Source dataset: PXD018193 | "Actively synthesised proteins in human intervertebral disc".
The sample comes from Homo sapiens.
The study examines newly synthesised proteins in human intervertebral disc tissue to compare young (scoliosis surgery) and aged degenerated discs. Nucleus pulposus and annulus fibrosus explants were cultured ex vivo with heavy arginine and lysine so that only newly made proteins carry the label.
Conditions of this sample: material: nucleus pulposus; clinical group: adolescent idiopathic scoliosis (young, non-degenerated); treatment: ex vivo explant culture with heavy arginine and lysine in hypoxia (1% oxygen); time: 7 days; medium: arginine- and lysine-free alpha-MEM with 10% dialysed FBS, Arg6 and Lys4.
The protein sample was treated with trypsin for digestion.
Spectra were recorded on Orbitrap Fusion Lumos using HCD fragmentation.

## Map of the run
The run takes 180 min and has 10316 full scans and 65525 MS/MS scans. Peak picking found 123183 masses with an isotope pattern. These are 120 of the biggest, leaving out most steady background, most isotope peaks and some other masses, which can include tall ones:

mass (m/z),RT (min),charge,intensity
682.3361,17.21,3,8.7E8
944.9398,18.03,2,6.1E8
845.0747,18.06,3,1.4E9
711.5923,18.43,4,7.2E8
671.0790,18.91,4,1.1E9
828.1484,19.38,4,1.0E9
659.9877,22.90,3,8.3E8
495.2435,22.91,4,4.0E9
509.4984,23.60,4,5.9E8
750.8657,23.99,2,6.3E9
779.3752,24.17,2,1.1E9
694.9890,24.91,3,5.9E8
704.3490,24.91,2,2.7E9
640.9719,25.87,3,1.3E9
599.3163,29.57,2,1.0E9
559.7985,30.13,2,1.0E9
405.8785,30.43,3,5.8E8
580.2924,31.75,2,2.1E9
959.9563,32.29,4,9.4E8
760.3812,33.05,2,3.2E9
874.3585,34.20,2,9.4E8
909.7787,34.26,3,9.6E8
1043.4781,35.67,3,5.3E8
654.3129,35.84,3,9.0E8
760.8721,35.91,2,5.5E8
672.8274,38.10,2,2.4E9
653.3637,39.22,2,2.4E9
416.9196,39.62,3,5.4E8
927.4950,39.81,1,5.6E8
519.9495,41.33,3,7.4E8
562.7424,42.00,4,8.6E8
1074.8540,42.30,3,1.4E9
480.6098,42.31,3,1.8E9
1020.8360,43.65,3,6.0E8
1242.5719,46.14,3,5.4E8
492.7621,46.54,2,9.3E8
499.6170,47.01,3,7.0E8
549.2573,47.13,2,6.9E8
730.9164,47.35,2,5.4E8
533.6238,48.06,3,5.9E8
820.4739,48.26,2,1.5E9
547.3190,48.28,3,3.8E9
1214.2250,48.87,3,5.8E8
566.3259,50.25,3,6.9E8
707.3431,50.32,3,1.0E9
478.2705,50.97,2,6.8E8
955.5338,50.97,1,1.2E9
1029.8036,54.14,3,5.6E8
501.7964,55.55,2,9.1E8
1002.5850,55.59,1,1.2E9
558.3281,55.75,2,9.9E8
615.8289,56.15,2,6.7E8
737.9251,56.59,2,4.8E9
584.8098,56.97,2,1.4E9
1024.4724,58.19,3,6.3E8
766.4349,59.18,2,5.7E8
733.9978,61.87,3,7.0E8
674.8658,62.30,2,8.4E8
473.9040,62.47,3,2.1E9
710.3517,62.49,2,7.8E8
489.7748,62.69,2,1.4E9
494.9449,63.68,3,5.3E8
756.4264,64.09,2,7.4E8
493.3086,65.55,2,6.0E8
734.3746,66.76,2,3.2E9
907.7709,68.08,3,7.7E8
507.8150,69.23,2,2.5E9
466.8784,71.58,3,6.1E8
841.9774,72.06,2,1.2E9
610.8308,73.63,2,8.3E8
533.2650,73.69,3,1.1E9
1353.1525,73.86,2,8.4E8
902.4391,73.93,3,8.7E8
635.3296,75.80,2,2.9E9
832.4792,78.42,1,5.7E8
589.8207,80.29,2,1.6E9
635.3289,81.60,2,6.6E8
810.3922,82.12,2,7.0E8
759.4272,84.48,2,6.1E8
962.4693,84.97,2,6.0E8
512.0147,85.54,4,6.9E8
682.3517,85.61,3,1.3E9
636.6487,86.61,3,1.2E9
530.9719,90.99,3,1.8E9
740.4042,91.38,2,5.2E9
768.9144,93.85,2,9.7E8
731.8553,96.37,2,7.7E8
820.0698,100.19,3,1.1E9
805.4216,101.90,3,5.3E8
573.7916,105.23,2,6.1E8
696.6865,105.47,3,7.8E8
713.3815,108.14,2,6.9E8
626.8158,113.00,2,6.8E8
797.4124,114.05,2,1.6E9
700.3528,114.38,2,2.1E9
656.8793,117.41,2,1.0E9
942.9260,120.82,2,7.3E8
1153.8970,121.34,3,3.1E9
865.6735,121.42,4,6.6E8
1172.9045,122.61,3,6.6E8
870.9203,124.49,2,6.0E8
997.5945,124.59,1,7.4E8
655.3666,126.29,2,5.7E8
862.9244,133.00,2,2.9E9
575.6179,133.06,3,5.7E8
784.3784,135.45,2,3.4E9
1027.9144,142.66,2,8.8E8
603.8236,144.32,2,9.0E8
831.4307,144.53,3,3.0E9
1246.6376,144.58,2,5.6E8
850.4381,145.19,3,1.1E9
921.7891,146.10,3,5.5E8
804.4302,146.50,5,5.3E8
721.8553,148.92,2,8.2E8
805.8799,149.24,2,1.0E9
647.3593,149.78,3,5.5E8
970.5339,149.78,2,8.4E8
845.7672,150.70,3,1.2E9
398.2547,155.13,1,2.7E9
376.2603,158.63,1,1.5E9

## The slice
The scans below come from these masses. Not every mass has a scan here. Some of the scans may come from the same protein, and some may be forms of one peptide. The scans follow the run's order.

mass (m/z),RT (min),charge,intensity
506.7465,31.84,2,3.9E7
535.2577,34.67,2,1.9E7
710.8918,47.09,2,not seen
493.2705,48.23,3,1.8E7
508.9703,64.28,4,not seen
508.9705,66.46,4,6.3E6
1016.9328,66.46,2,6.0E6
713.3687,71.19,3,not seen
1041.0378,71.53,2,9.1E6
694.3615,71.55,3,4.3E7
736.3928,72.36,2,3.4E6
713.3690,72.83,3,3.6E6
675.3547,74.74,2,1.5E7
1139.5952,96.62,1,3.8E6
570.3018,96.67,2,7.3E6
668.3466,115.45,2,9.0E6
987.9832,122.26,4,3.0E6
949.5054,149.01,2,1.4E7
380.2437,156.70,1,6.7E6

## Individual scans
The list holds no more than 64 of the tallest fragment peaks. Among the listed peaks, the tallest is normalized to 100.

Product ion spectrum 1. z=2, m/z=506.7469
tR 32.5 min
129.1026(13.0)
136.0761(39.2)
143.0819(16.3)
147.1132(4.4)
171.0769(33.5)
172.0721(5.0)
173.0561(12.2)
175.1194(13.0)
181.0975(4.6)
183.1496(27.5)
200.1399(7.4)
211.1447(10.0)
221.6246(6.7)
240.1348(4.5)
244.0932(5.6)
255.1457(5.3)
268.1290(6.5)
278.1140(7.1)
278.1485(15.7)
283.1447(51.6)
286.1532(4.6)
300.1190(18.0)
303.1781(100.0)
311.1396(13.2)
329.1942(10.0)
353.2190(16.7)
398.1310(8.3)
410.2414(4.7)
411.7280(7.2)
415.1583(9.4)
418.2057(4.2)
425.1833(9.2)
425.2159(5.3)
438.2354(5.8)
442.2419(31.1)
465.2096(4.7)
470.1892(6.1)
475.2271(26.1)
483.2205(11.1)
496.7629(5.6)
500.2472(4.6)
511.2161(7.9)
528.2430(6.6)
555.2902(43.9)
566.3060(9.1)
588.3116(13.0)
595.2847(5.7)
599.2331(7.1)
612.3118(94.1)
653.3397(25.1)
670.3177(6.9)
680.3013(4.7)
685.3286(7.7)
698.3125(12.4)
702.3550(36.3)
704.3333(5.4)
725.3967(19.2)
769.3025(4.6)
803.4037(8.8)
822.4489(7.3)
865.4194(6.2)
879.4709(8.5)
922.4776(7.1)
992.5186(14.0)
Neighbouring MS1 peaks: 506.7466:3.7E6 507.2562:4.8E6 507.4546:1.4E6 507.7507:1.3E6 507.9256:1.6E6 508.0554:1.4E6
Best hit: FYNIGDQR
Confidence in the match: almost certain
Marked peaks: 136.0761 is Y immonium; 175.1194 is y1; 283.1447 is a2; 286.1532 is y2-NH3; 303.1781 is y2; 311.1396 is b2; 418.2057 is y3; 425.1833 is b3; 475.2271 is y4; 588.3116 is y5; 595.2847 is b5; 685.3286 is y6-NH3; 702.3550 is y6; 865.4194 is y7

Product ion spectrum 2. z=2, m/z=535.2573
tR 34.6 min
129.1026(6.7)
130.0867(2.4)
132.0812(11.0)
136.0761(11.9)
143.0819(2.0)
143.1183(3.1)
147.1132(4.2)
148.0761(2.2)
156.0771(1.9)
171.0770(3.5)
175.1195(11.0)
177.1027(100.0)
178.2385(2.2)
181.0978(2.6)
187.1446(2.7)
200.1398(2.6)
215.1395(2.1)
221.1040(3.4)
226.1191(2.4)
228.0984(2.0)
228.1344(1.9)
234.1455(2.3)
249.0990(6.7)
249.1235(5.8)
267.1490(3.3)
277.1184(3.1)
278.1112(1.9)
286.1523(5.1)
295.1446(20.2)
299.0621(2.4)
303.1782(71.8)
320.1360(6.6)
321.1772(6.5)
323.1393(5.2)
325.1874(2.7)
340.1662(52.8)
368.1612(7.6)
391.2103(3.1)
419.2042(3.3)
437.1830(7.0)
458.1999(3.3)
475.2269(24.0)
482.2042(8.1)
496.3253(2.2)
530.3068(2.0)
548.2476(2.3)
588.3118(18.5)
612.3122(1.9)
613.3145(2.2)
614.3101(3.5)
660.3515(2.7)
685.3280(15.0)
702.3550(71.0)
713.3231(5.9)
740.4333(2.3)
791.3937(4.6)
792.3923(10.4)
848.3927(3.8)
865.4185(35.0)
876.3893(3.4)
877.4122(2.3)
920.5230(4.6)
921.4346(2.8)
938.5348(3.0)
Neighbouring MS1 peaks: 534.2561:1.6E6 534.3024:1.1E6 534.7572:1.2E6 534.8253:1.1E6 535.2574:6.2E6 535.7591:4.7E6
Against scan 1, this peptide measures about 57.02 Da heavier. Shared peaks include scan 1's y1, y2, y4, y5, y6 and y7. Moved by the same mass: that scan's b2 to 368.1612, b3 to 482.2042.
Best hit: [Carbamidomethyl]-FYNIGDQR
Confidence in the match: highly likely
Marked peaks: 136.0761 is Y immonium; 175.1195 is y1; 177.1027 is a1; 200.1398 is internal-NI-CO; 228.1344 is internal-NI; 286.1523 is y2-NH3; 303.1782 is y2; 340.1662 is a2; 368.1612 is b2; 458.1999 is y4-NH3; 475.2269 is y4; 482.2042 is b3; 588.3118 is y5; 685.3280 is y6-NH3; 702.3550 is y6; 848.3927 is y7-NH3; 865.4185 is y7

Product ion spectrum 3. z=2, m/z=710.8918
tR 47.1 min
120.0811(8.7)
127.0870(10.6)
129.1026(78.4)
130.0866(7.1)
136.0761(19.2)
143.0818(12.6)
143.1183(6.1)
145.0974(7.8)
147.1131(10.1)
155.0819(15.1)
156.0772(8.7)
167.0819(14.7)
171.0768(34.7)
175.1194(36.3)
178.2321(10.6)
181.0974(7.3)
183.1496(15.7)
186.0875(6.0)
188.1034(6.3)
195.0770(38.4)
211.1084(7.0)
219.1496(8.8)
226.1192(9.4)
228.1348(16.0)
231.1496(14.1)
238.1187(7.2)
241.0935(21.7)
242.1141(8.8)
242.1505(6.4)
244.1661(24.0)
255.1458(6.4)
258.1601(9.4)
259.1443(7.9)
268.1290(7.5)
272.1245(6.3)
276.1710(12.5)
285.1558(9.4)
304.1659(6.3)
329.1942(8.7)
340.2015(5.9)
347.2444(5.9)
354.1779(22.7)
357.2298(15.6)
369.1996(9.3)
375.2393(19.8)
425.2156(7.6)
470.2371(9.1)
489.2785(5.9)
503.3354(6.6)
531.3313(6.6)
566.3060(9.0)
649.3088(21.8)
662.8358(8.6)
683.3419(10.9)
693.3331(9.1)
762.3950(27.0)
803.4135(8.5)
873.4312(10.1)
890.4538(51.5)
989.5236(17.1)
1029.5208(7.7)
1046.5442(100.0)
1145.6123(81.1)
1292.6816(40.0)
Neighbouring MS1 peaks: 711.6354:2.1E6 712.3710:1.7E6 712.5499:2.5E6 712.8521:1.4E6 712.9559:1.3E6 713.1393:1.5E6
Best hit: KFVGVQLC[Carbamidomethyl]NSLR
Confidence in the match: almost certain
Marked peaks: 120.0811 is F immonium; 175.1194 is y1; 228.1348 is internal-VQ; 242.1505 is internal-QL; 258.1601 is b2-H2O; 259.1443 is b2-NH3; 276.1710 is b2; 285.1558 is internal-GVQ; 304.1659 is internal-FVG; 347.2444 is a3; 357.2298 is b3-H2O; 375.2393 is b3; 489.2785 is y4; 503.3354 is a5; 531.3313 is b5; 649.3088 is y5; 762.3950 is y6; 873.4312 is y7-NH3; 890.4538 is y7; 989.5236 is y8; 1029.5208 is b9-NH3; 1046.5442 is b9; 1145.6123 is y10; 1292.6816 is y11

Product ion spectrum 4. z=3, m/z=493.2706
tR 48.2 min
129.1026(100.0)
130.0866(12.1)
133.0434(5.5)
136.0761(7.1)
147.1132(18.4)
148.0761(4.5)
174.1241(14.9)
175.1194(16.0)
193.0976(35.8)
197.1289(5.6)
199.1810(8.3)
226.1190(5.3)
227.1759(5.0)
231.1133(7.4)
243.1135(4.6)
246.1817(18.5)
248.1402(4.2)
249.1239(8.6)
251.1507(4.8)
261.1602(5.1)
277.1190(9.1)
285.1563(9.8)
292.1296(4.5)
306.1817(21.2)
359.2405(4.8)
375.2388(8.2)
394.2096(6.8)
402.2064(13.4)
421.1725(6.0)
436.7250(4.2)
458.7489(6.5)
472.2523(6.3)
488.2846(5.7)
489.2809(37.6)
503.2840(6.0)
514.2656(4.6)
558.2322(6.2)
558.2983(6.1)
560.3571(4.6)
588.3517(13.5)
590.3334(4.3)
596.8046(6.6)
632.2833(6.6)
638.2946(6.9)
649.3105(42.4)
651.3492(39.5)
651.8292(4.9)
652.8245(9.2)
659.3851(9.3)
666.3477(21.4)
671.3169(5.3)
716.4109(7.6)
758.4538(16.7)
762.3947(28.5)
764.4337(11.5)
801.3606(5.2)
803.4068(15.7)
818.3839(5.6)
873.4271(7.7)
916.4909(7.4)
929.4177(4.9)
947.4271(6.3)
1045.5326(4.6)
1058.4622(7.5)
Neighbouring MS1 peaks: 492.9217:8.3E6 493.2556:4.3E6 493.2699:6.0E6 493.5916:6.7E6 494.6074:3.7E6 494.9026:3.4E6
Best hit: unidentified

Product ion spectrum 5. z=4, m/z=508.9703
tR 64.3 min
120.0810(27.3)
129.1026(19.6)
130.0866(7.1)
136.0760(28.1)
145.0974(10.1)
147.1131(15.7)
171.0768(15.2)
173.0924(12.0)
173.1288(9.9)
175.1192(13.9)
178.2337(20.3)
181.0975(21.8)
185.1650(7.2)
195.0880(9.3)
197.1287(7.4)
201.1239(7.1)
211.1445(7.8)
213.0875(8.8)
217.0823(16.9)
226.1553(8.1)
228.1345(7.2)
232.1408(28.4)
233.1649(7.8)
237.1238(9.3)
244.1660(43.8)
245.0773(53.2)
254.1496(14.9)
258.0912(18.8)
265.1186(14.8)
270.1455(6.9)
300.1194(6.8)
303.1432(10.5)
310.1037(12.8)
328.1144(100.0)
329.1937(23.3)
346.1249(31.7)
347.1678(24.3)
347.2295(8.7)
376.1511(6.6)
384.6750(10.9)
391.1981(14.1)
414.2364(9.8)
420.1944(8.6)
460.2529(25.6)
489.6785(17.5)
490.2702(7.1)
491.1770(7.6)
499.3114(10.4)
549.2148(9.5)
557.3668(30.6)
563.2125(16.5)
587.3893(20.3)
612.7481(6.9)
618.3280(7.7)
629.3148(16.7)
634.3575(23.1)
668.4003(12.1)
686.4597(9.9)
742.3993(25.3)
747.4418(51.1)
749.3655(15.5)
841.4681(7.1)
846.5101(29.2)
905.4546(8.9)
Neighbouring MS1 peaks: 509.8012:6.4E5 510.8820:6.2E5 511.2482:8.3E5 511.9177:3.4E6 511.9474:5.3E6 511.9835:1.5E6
Best hit: GHGEDH[Carbamidomethyl]C[Carbamidomethyl]QFVDSFLDGR
Confidence in the match: about even
Other candidates: [Carbamidomethyl]-GHGEDHC[Carbamidomethyl]QFVDSFLDGR, less likely; GHGE[Carbamidomethyl]DHC[Carbamidomethyl]QFVDSFLDGR, less likely; GHGED[Carbamidomethyl]HC[Carbamidomethyl]QFVDSFLDGR, less likely
The site of the modification is ambiguous.
Marked peaks (best match): 120.0810 is F immonium; 175.1192 is y1; 195.0880 is b2; 232.1408 is y2; 347.1678 is y3; 460.2529 is y4; 489.6785 is b8++; 563.2125 is b9++; 612.7481 is b10++

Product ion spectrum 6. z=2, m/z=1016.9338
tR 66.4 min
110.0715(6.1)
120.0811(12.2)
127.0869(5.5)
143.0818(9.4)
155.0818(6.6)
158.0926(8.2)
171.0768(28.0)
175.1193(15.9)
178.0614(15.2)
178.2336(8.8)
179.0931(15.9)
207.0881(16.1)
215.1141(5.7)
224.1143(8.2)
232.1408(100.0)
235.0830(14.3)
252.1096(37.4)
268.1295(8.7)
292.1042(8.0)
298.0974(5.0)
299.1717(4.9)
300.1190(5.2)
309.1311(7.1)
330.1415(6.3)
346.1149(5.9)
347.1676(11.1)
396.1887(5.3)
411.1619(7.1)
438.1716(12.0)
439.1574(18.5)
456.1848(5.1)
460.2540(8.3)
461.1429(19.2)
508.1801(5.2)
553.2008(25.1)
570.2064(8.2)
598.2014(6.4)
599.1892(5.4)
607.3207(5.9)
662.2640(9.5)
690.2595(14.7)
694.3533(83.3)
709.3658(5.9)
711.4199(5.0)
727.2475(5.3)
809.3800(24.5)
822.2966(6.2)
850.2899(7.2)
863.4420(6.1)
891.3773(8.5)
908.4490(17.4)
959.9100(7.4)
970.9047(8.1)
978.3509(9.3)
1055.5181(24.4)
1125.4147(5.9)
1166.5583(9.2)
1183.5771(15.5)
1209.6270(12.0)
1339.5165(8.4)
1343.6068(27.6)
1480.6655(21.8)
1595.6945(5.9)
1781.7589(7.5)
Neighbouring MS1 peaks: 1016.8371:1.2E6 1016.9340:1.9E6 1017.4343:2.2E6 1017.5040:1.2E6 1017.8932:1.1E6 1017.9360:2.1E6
Best hit: [Carbamidomethyl]-GHGEDHC[Carbamidomethyl]QFVDSFLDGR
Confidence in the match: highly likely
Marked peaks: 110.0715 is H immonium; 120.0811 is F immonium; 158.0926 is y1-NH3; 175.1193 is y1; 215.1141 is y2-NH3; 224.1143 is a2; 232.1408 is y2; 252.1096 is b2; 298.0974 is internal-HC[Carbamidomethyl]; 309.1311 is b3; 330.1415 is y3-NH3; 347.1676 is y3; 438.1716 is b4; 439.1574 is internal-HGED; 460.2540 is y4; 553.2008 is b5; 607.3207 is y5; 662.2640 is a6; 690.2595 is b6; 694.3533 is y6; 809.3800 is y7; 822.2966 is a7; 850.2899 is b7; 891.3773 is y15++; 908.4490 is y8; 959.9100 is y16++; 978.3509 is b8; 1055.5181 is y9; 1125.4147 is b9; 1166.5583 is y10-NH3; 1183.5771 is y10; 1339.5165 is b11; 1343.6068 is y11; 1480.6655 is y12; 1595.6945 is y13; 1781.7589 is y15

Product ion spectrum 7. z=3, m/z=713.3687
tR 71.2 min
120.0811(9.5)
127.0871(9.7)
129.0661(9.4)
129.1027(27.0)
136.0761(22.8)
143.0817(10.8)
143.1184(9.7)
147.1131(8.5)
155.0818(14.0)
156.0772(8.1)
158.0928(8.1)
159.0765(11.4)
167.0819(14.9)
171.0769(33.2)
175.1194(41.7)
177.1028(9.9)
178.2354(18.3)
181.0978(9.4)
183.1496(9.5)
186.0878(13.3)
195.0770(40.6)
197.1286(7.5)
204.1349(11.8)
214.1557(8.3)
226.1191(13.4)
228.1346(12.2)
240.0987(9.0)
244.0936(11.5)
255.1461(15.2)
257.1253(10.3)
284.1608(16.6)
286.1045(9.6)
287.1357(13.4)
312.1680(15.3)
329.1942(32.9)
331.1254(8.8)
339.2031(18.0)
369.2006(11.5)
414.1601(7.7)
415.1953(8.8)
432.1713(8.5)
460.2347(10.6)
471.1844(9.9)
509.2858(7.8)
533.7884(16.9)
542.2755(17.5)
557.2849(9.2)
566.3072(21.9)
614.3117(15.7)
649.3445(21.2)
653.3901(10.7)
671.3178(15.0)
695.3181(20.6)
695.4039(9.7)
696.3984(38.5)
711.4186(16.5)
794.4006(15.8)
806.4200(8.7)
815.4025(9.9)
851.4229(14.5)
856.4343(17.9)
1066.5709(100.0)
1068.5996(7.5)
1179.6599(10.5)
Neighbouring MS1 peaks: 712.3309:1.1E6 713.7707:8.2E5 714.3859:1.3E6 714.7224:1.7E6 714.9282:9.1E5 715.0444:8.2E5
Best hit: TGQQLTSDQLPIK[Carbamidomethyl]EGYFR
Confidence in the match: highly likely
Marked peaks: 120.0811 is F immonium; 136.0761 is Y immonium; 158.0928 is y1-NH3; 159.0765 is b2; 175.1194 is y1; 287.1357 is b3; 331.1254 is internal-SDQ; 339.2031 is internal-QLP; 415.1953 is b4; 432.1713 is internal-TSDQ; 533.7884 is y8++; 542.2755 is y4; 671.3178 is y5; 856.4343 is y6; 1066.5709 is y8; 1179.6599 is y9

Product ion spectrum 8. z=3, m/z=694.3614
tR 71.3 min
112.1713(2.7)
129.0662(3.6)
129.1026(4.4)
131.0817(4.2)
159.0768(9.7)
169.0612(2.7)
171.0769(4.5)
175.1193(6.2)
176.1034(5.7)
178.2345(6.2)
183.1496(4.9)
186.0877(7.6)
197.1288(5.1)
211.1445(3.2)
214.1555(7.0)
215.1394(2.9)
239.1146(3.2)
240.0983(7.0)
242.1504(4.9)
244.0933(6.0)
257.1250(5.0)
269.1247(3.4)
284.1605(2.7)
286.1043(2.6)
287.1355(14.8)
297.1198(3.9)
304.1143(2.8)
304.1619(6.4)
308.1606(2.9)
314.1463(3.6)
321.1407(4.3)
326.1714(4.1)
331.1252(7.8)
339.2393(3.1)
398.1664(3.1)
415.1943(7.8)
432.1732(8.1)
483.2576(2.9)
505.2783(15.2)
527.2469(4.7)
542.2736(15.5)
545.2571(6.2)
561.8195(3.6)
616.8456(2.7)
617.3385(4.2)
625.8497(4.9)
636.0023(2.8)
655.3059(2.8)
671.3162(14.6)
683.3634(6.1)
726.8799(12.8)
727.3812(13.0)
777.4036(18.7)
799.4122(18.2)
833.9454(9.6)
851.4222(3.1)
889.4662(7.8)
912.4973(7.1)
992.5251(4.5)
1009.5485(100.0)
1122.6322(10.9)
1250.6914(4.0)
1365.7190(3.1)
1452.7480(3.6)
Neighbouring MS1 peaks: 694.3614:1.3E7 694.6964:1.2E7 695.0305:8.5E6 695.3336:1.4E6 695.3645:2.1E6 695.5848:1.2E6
Against scan 7, this peptide measures about 57.02 Da lighter. Recurring here: that scan's b2, b3, b4, y1, y4 and y5. Shifted by that mass, divided by the ion's charge: scan 7's y6 to 799.4122, y8 to 1009.5485, y8++ to 505.2783, y9 to 1122.6322.
Best hit: TGQQLTSDQLPIKEGYFR
Confidence in the match: almost certain
Marked peaks: 131.0817 is a2; 159.0768 is b2; 175.1193 is y1; 183.1496 is internal-LP-CO; 186.0877 is internal-GQ; 197.1288 is internal-LT-H2O; 211.1445 is internal-LP; 214.1555 is internal-QL-CO; 215.1394 is internal-LT; 242.1504 is internal-QL; 244.0933 is internal-DQ; 257.1250 is internal-QQ; 269.1247 is b3-H2O; 286.1043 is internal-TSD-H2O; 287.1355 is b3; 304.1143 is internal-TSD; 314.1463 is internal-GQQ; 331.1252 is internal-SDQ; 339.2393 is internal-PIK; 398.1664 is b4-NH3; 415.1943 is b4; 432.1732 is internal-TSDQ; 505.2783 is y8++; 542.2736 is y4; 561.8195 is y9++; 616.8456 is y10-H2O++; 617.3385 is y10-NH3++; 625.8497 is y10++; 671.3162 is y5; 683.3634 is y11++; 726.8799 is y12++; 727.3812 is y12++ M+1; 777.4036 is y13++; 799.4122 is y6; 833.9454 is y14++; 889.4662 is y15-NH3++; 912.4973 is y7; 992.5251 is y8-NH3; 1009.5485 is y8; 1122.6322 is y9; 1250.6914 is y10; 1365.7190 is y11; 1452.7480 is y12

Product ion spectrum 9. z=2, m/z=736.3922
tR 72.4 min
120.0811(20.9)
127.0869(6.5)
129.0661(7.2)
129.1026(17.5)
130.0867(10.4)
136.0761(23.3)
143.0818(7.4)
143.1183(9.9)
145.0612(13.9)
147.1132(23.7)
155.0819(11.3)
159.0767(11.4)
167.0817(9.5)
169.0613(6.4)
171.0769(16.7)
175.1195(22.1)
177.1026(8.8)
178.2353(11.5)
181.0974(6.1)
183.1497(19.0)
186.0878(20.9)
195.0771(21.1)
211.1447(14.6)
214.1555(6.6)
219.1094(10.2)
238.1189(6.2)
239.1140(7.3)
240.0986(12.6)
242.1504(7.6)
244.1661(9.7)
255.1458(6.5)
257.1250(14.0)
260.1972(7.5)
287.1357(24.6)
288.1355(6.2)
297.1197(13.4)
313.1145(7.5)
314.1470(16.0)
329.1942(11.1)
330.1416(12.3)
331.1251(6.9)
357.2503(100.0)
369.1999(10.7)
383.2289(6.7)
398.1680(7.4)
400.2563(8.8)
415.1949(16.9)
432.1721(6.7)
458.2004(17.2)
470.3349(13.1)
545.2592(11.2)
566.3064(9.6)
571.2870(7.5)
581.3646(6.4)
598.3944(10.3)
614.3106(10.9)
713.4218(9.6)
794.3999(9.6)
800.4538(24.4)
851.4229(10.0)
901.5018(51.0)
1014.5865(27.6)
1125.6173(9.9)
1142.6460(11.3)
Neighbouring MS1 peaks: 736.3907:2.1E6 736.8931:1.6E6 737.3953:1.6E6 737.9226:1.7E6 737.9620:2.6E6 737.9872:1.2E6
Best hit: [Carbamyl]-TGQQLTSDQLPIK
Confidence in the match: highly likely
Marked peaks: 129.1026 is y1-H2O; 130.0867 is y1-NH3; 145.0612 is b1; 147.1132 is y1; 183.1497 is internal-LP-CO; 186.0878 is internal-GQ; 211.1447 is internal-LP; 214.1555 is internal-QL-CO; 242.1504 is internal-QL; 257.1250 is internal-QQ; 260.1972 is y2; 313.1145 is b3-NH3; 314.1470 is internal-GQQ; 330.1416 is b3; 331.1251 is internal-SDQ; 357.2503 is y3; 432.1721 is internal-TSDQ; 458.2004 is b4; 470.3349 is y4; 571.2870 is b5; 581.3646 is y5-NH3; 598.3944 is y5; 713.4218 is y6; 800.4538 is y7; 901.5018 is y8; 1014.5865 is y9; 1125.6173 is y10-NH3; 1142.6460 is y10

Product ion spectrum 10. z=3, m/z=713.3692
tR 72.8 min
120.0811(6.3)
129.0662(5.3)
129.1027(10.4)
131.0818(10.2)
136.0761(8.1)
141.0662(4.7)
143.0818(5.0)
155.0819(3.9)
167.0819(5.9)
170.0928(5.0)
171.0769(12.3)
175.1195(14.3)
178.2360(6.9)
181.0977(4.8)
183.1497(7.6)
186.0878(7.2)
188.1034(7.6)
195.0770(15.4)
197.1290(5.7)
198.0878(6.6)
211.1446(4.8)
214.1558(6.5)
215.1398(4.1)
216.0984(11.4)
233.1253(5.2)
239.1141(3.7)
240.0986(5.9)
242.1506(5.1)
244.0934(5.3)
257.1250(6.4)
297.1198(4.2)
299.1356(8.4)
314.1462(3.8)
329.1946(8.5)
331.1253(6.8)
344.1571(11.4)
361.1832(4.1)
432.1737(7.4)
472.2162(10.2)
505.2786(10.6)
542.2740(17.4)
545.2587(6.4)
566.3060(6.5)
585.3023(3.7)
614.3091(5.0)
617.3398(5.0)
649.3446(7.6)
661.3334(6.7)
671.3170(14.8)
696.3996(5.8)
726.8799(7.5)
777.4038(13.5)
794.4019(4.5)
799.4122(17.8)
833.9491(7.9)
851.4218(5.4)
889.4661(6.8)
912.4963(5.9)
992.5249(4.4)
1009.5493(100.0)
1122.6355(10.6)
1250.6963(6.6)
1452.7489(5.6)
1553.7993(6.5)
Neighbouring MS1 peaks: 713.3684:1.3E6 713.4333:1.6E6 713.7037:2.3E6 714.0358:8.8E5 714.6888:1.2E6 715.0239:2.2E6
Same precursor as scan 7, but 2 min later. A modification may sit on another residue here, which would move the fragments between the two sites. The peaks in common include that scan's y1, y4 and y5.
Best hit: [Carbamidomethyl]-TGQQLTSDQLPIKEGYFR
Confidence in the match: more likely than not
Marked peaks: 120.0811 is F immonium; 131.0818 is a1; 136.0761 is Y immonium; 175.1195 is y1; 183.1497 is internal-LP-CO; 186.0878 is internal-GQ; 188.1034 is a2; 197.1290 is internal-LT-H2O; 198.0878 is b2-H2O; 211.1446 is internal-LP; 214.1558 is internal-QL-CO; 215.1398 is internal-LT; 216.0984 is b2; 242.1506 is internal-QL; 244.0934 is internal-DQ; 257.1250 is internal-QQ; 314.1462 is internal-GQQ; 331.1253 is internal-SDQ; 344.1571 is b3; 432.1737 is internal-TSDQ; 472.2162 is b4; 505.2786 is y8++; 542.2740 is y4; 585.3023 is b5; 617.3398 is y10-NH3++; 671.3170 is y5; 726.8799 is y12++; 777.4038 is y13++; 799.4122 is y6; 833.9491 is y14++; 889.4661 is y15-NH3++; 912.4963 is y7; 992.5249 is y8-NH3; 1009.5493 is y8; 1122.6355 is y9; 1250.6963 is y10; 1452.7489 is y12; 1553.7993 is y13

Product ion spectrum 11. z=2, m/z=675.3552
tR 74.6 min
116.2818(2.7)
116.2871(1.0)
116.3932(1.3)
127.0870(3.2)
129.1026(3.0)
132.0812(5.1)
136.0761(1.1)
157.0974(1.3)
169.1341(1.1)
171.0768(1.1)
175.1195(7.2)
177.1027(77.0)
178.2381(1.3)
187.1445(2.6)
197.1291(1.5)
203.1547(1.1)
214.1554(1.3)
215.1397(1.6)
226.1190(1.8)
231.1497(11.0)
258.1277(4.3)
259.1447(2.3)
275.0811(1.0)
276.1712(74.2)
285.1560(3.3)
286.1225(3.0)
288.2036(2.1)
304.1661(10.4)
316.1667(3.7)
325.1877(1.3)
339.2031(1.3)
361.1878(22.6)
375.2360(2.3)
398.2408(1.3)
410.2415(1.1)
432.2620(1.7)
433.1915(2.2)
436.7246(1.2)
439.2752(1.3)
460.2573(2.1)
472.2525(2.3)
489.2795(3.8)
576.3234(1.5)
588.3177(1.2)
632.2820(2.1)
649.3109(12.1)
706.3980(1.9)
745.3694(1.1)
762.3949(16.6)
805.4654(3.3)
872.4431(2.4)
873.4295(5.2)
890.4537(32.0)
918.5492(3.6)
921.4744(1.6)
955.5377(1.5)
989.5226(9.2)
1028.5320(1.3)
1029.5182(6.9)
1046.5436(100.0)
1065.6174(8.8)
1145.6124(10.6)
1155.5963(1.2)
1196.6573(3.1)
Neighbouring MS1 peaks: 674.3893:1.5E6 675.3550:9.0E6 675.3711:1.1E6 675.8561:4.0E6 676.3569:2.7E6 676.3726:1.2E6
Against scan 3, the neutral mass is about 71.07 Da lighter. Shared peaks include that scan's y1, y4, y5, y6, y7, y8 and y10. Shifted by that mass: that scan's b3 to 304.1661 (b2 here), b5 to 460.2573 (b4 here).
Best hit: [Carbamidomethyl]-FVGVQLC[Carbamidomethyl]NSLR
Confidence in the match: highly likely
Marked peaks: 129.1026 is internal-VG-CO; 157.0974 is internal-VG; 175.1195 is y1; 177.1027 is a1; 275.0811 is internal-C[Carbamidomethyl]N; 276.1712 is a2; 285.1560 is internal-GVQ; 288.2036 is y2; 304.1661 is b2; 361.1878 is b3; 375.2360 is y3; 398.2408 is internal-GVQL; 432.2620 is a4; 436.7246 is y7-H2O++; 460.2573 is b4; 472.2525 is y4-NH3; 489.2795 is y4; 588.3177 is b5; 632.2820 is y5-NH3; 649.3109 is y5; 745.3694 is y6-NH3; 762.3949 is y6; 872.4431 is y7-H2O; 873.4295 is y7-NH3; 890.4537 is y7; 989.5226 is y8; 1028.5320 is y9-H2O; 1029.5182 is y9-NH3; 1046.5436 is y9; 1145.6124 is y10

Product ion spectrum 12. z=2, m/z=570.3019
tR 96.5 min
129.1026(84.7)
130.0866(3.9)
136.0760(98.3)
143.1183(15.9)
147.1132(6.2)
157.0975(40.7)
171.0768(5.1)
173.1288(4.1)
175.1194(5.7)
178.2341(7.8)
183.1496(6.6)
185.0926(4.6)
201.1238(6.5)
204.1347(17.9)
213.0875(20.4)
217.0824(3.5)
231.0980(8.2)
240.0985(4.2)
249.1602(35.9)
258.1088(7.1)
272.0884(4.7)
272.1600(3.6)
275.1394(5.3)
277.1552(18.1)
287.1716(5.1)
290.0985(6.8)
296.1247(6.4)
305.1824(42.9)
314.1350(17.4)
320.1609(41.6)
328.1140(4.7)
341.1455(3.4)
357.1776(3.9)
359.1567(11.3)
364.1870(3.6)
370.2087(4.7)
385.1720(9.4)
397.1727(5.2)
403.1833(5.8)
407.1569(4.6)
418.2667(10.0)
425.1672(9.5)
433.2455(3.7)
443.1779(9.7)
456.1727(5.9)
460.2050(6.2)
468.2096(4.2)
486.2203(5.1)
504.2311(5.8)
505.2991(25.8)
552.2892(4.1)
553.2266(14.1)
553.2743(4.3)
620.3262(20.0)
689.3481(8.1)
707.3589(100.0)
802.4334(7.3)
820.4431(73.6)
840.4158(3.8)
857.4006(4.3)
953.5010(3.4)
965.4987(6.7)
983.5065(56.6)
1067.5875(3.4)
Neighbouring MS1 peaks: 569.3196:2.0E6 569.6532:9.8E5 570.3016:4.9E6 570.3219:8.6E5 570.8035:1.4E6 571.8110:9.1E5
Best hit: [Carbamyl]-IYLSDSLTGK
Confidence in the match: highly likely
Marked peaks: 129.1026 is a1; 130.0866 is y1-NH3; 136.0760 is Y immonium; 147.1132 is y1; 157.0975 is b1; 173.1288 is internal-LS-CO; 201.1238 is internal-LS; 204.1347 is y2; 249.1602 is internal-YL-CO; 272.0884 is internal-SDS-H2O; 272.1600 is internal-LTG; 277.1552 is internal-YL; 287.1716 is y3-H2O; 290.0985 is internal-SDS; 305.1824 is y3; 320.1609 is b2; 364.1870 is internal-YLS; 403.1833 is internal-LSDS; 418.2667 is y4; 433.2455 is b3; 505.2991 is y5; 620.3262 is y6; 689.3481 is y7-H2O; 707.3589 is y7; 802.4334 is y8-H2O; 820.4431 is y8; 965.4987 is y9-H2O; 983.5065 is y9

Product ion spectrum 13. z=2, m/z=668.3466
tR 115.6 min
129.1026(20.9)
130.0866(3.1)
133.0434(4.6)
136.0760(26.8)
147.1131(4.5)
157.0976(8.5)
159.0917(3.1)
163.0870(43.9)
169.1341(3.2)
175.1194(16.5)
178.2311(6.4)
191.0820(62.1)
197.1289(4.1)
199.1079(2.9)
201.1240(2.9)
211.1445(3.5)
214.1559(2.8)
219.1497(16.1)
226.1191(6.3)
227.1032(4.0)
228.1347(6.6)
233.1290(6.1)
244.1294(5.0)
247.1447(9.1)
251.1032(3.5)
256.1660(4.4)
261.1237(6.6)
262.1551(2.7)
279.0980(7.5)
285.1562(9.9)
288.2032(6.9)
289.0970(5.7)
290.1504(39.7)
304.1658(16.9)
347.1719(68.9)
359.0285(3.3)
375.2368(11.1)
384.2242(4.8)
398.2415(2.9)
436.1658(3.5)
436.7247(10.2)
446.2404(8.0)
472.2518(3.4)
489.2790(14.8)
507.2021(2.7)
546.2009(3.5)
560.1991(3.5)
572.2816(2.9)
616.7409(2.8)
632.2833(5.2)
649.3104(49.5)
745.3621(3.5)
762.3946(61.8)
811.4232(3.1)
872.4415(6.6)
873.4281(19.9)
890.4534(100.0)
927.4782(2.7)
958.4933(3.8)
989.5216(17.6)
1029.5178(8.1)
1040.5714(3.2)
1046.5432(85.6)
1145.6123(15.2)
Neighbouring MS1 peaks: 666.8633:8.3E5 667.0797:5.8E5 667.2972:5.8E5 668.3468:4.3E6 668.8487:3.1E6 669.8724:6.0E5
Relative to scan 11, the neutral mass is about 14.02 Da lighter. The peaks in common include that scan's y3, y4, y5, y6, y7, y8, y9 and y10. Shifted by that mass: that scan's b2 to 290.1504, b3 to 347.1719, b4 to 446.2404.
Best hit: [Carbamyl]-FVGVQLC[Carbamidomethyl]NSLR
Confidence in the match: highly likely
Marked peaks: 129.1026 is internal-VG-CO; 133.0434 is C(cam) immonium; 157.0976 is internal-VG; 163.0870 is a1; 175.1194 is y1; 191.0820 is b1; 201.1240 is internal-SL; 228.1347 is internal-VQ; 256.1660 is internal-VGV; 262.1551 is a2; 285.1562 is internal-GVQ; 288.2032 is y2; 290.1504 is b2; 347.1719 is b3; 375.2368 is y3; 384.2242 is internal-VGVQ; 398.2415 is internal-GVQL; 436.7247 is y7-H2O++; 446.2404 is b4; 472.2518 is y4-NH3; 489.2790 is y4; 632.2833 is y5-NH3; 649.3104 is y5; 745.3621 is y6-NH3; 762.3946 is y6; 872.4415 is y7-H2O; 873.4281 is y7-NH3; 890.4534 is y7; 989.5216 is y8; 1029.5178 is y9-NH3; 1046.5432 is y9; 1145.6123 is y10

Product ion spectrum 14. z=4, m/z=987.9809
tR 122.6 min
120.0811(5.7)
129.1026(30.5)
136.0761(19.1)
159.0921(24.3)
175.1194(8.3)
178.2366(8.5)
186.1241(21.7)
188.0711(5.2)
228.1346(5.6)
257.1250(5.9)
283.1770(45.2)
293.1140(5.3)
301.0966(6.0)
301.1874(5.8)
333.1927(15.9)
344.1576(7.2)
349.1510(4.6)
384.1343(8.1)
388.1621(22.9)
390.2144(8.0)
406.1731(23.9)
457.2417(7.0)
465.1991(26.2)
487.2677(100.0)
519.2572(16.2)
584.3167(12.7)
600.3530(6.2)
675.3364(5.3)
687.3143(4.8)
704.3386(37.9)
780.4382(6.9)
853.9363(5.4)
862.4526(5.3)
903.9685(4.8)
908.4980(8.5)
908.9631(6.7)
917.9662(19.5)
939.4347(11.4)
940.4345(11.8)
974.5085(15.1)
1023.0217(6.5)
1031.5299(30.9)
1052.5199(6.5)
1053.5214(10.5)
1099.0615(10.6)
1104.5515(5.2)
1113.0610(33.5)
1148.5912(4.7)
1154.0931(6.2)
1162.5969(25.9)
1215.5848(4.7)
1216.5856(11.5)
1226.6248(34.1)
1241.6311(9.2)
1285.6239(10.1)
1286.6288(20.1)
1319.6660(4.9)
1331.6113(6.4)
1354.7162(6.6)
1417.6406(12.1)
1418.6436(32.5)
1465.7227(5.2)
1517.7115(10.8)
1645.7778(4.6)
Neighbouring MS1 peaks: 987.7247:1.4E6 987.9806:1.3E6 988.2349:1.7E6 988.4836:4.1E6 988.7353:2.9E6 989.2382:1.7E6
Best hit: AVRQEPVQFGEIGGHTQINYVQWYEC[Carbamidomethyl]GTTIPGKW
Confidence in the match: almost certain
Marked peaks: 120.0811 is F immonium; 136.0761 is Y immonium; 159.0921 is W immonium; 186.1241 is internal-GK; 228.1346 is internal-VQ; 283.1770 is internal-PGK; 293.1140 is internal-YE; 333.1927 is y2; 390.2144 is y3; 457.2417 is internal-TQIN; 487.2677 is y4; 519.2572 is internal-QINY; 584.3167 is b5; 600.3530 is y5; 780.4382 is b7; 853.9363 is b16++; 908.4980 is b8; 908.9631 is b17-H2O++; 917.9662 is b17++; 974.5085 is b18++; 1023.0217 is b19-NH3++; 1031.5299 is b19++; 1104.5515 is b20-NH3++; 1113.0610 is b20++; 1154.0931 is b21-NH3++; 1162.5969 is b21++; 1226.6248 is b22++; 1241.6311 is b11; 1319.6660 is b23++; 1354.7162 is b12; 1465.7227 is b25++

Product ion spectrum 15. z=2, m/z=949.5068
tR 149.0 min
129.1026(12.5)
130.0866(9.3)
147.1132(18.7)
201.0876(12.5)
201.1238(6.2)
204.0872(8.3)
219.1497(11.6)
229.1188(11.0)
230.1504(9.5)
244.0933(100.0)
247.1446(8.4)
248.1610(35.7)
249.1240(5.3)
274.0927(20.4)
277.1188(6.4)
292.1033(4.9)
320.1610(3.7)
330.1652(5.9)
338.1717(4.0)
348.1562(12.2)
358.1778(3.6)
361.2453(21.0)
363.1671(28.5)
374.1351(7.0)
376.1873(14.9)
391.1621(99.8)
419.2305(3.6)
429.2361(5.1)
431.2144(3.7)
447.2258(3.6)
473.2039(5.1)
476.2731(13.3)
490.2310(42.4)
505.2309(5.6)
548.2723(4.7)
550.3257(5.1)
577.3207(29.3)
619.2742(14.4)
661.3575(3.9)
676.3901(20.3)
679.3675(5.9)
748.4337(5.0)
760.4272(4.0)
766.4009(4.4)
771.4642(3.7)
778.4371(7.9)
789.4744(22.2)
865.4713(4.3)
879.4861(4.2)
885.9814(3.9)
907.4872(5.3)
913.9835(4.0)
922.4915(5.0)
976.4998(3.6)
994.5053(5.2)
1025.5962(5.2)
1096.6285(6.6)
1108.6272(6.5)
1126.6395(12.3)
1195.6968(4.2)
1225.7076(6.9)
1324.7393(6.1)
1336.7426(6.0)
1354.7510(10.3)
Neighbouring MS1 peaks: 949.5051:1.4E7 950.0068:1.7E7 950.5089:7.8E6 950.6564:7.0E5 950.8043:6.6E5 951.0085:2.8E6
Best hit: KNGGLGHM[Oxidation]NIALLSDLTK
Confidence in the match: about even
Marked peaks: 129.1026 is y1-H2O; 130.0866 is y1-NH3; 147.1132 is y1; 230.1504 is y2-H2O; 248.1610 is y2; 361.2453 is y3; 476.2731 is y4; 676.3901 is y6; 771.4642 is y7-H2O; 789.4744 is y7

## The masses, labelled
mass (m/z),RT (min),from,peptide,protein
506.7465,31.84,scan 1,FYNIGDQR,ABI3BP
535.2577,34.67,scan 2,[Carbamidomethyl]-FYNIGDQR,ABI3BP
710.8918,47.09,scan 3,KFVGVQLC[Carbamidomethyl]NSLR,ABI3BP
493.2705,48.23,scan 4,no label,-
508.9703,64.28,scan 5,GHGEDH[Carbamidomethyl]C[Carbamidomethyl]QFVDSFLDGR (only a guess),"ABI3BP, if the peptide is right"
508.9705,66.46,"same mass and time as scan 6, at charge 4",[Carbamidomethyl]-GHGEDHC[Carbamidomethyl]QFVDSFLDGR,ABI3BP
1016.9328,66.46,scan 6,[Carbamidomethyl]-GHGEDHC[Carbamidomethyl]QFVDSFLDGR,ABI3BP
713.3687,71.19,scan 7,TGQQLTSDQLPIK[Carbamidomethyl]EGYFR,ABI3BP
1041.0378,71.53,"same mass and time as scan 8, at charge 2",TGQQLTSDQLPIKEGYFR,ABI3BP
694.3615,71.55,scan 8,TGQQLTSDQLPIKEGYFR,ABI3BP
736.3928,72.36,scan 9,[Carbamyl]-TGQQLTSDQLPIK,ABI3BP
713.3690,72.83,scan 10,[Carbamidomethyl]-TGQQLTSDQLPIKEGYFR (uncertain),"ABI3BP, if the peptide is right"
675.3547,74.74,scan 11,[Carbamidomethyl]-FVGVQLC[Carbamidomethyl]NSLR,ABI3BP
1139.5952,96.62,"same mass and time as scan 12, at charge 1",[Carbamyl]-IYLSDSLTGK,ABI3BP
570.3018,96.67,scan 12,[Carbamyl]-IYLSDSLTGK,ABI3BP
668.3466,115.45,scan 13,[Carbamyl]-FVGVQLC[Carbamidomethyl]NSLR,ABI3BP
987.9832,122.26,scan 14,AVRQEPVQFGEIGGHTQINYVQWYEC[Carbamidomethyl]GTTIPGKW,ABI3BP
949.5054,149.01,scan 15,KNGGLGHM[Oxidation]NIALLSDLTK (only a guess),-
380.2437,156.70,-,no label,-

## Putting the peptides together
- Scans 1, 2, 3, 6, 7, 8, 9, 11, 12, 13 and 14: 8 peptides of Target of Nesh-SH3 (ABI3BP, Q7Z7G0). These scans cover residues 968-979 and 982-1068 of its 1068 residues. Scans 5 and 10 may belong here too.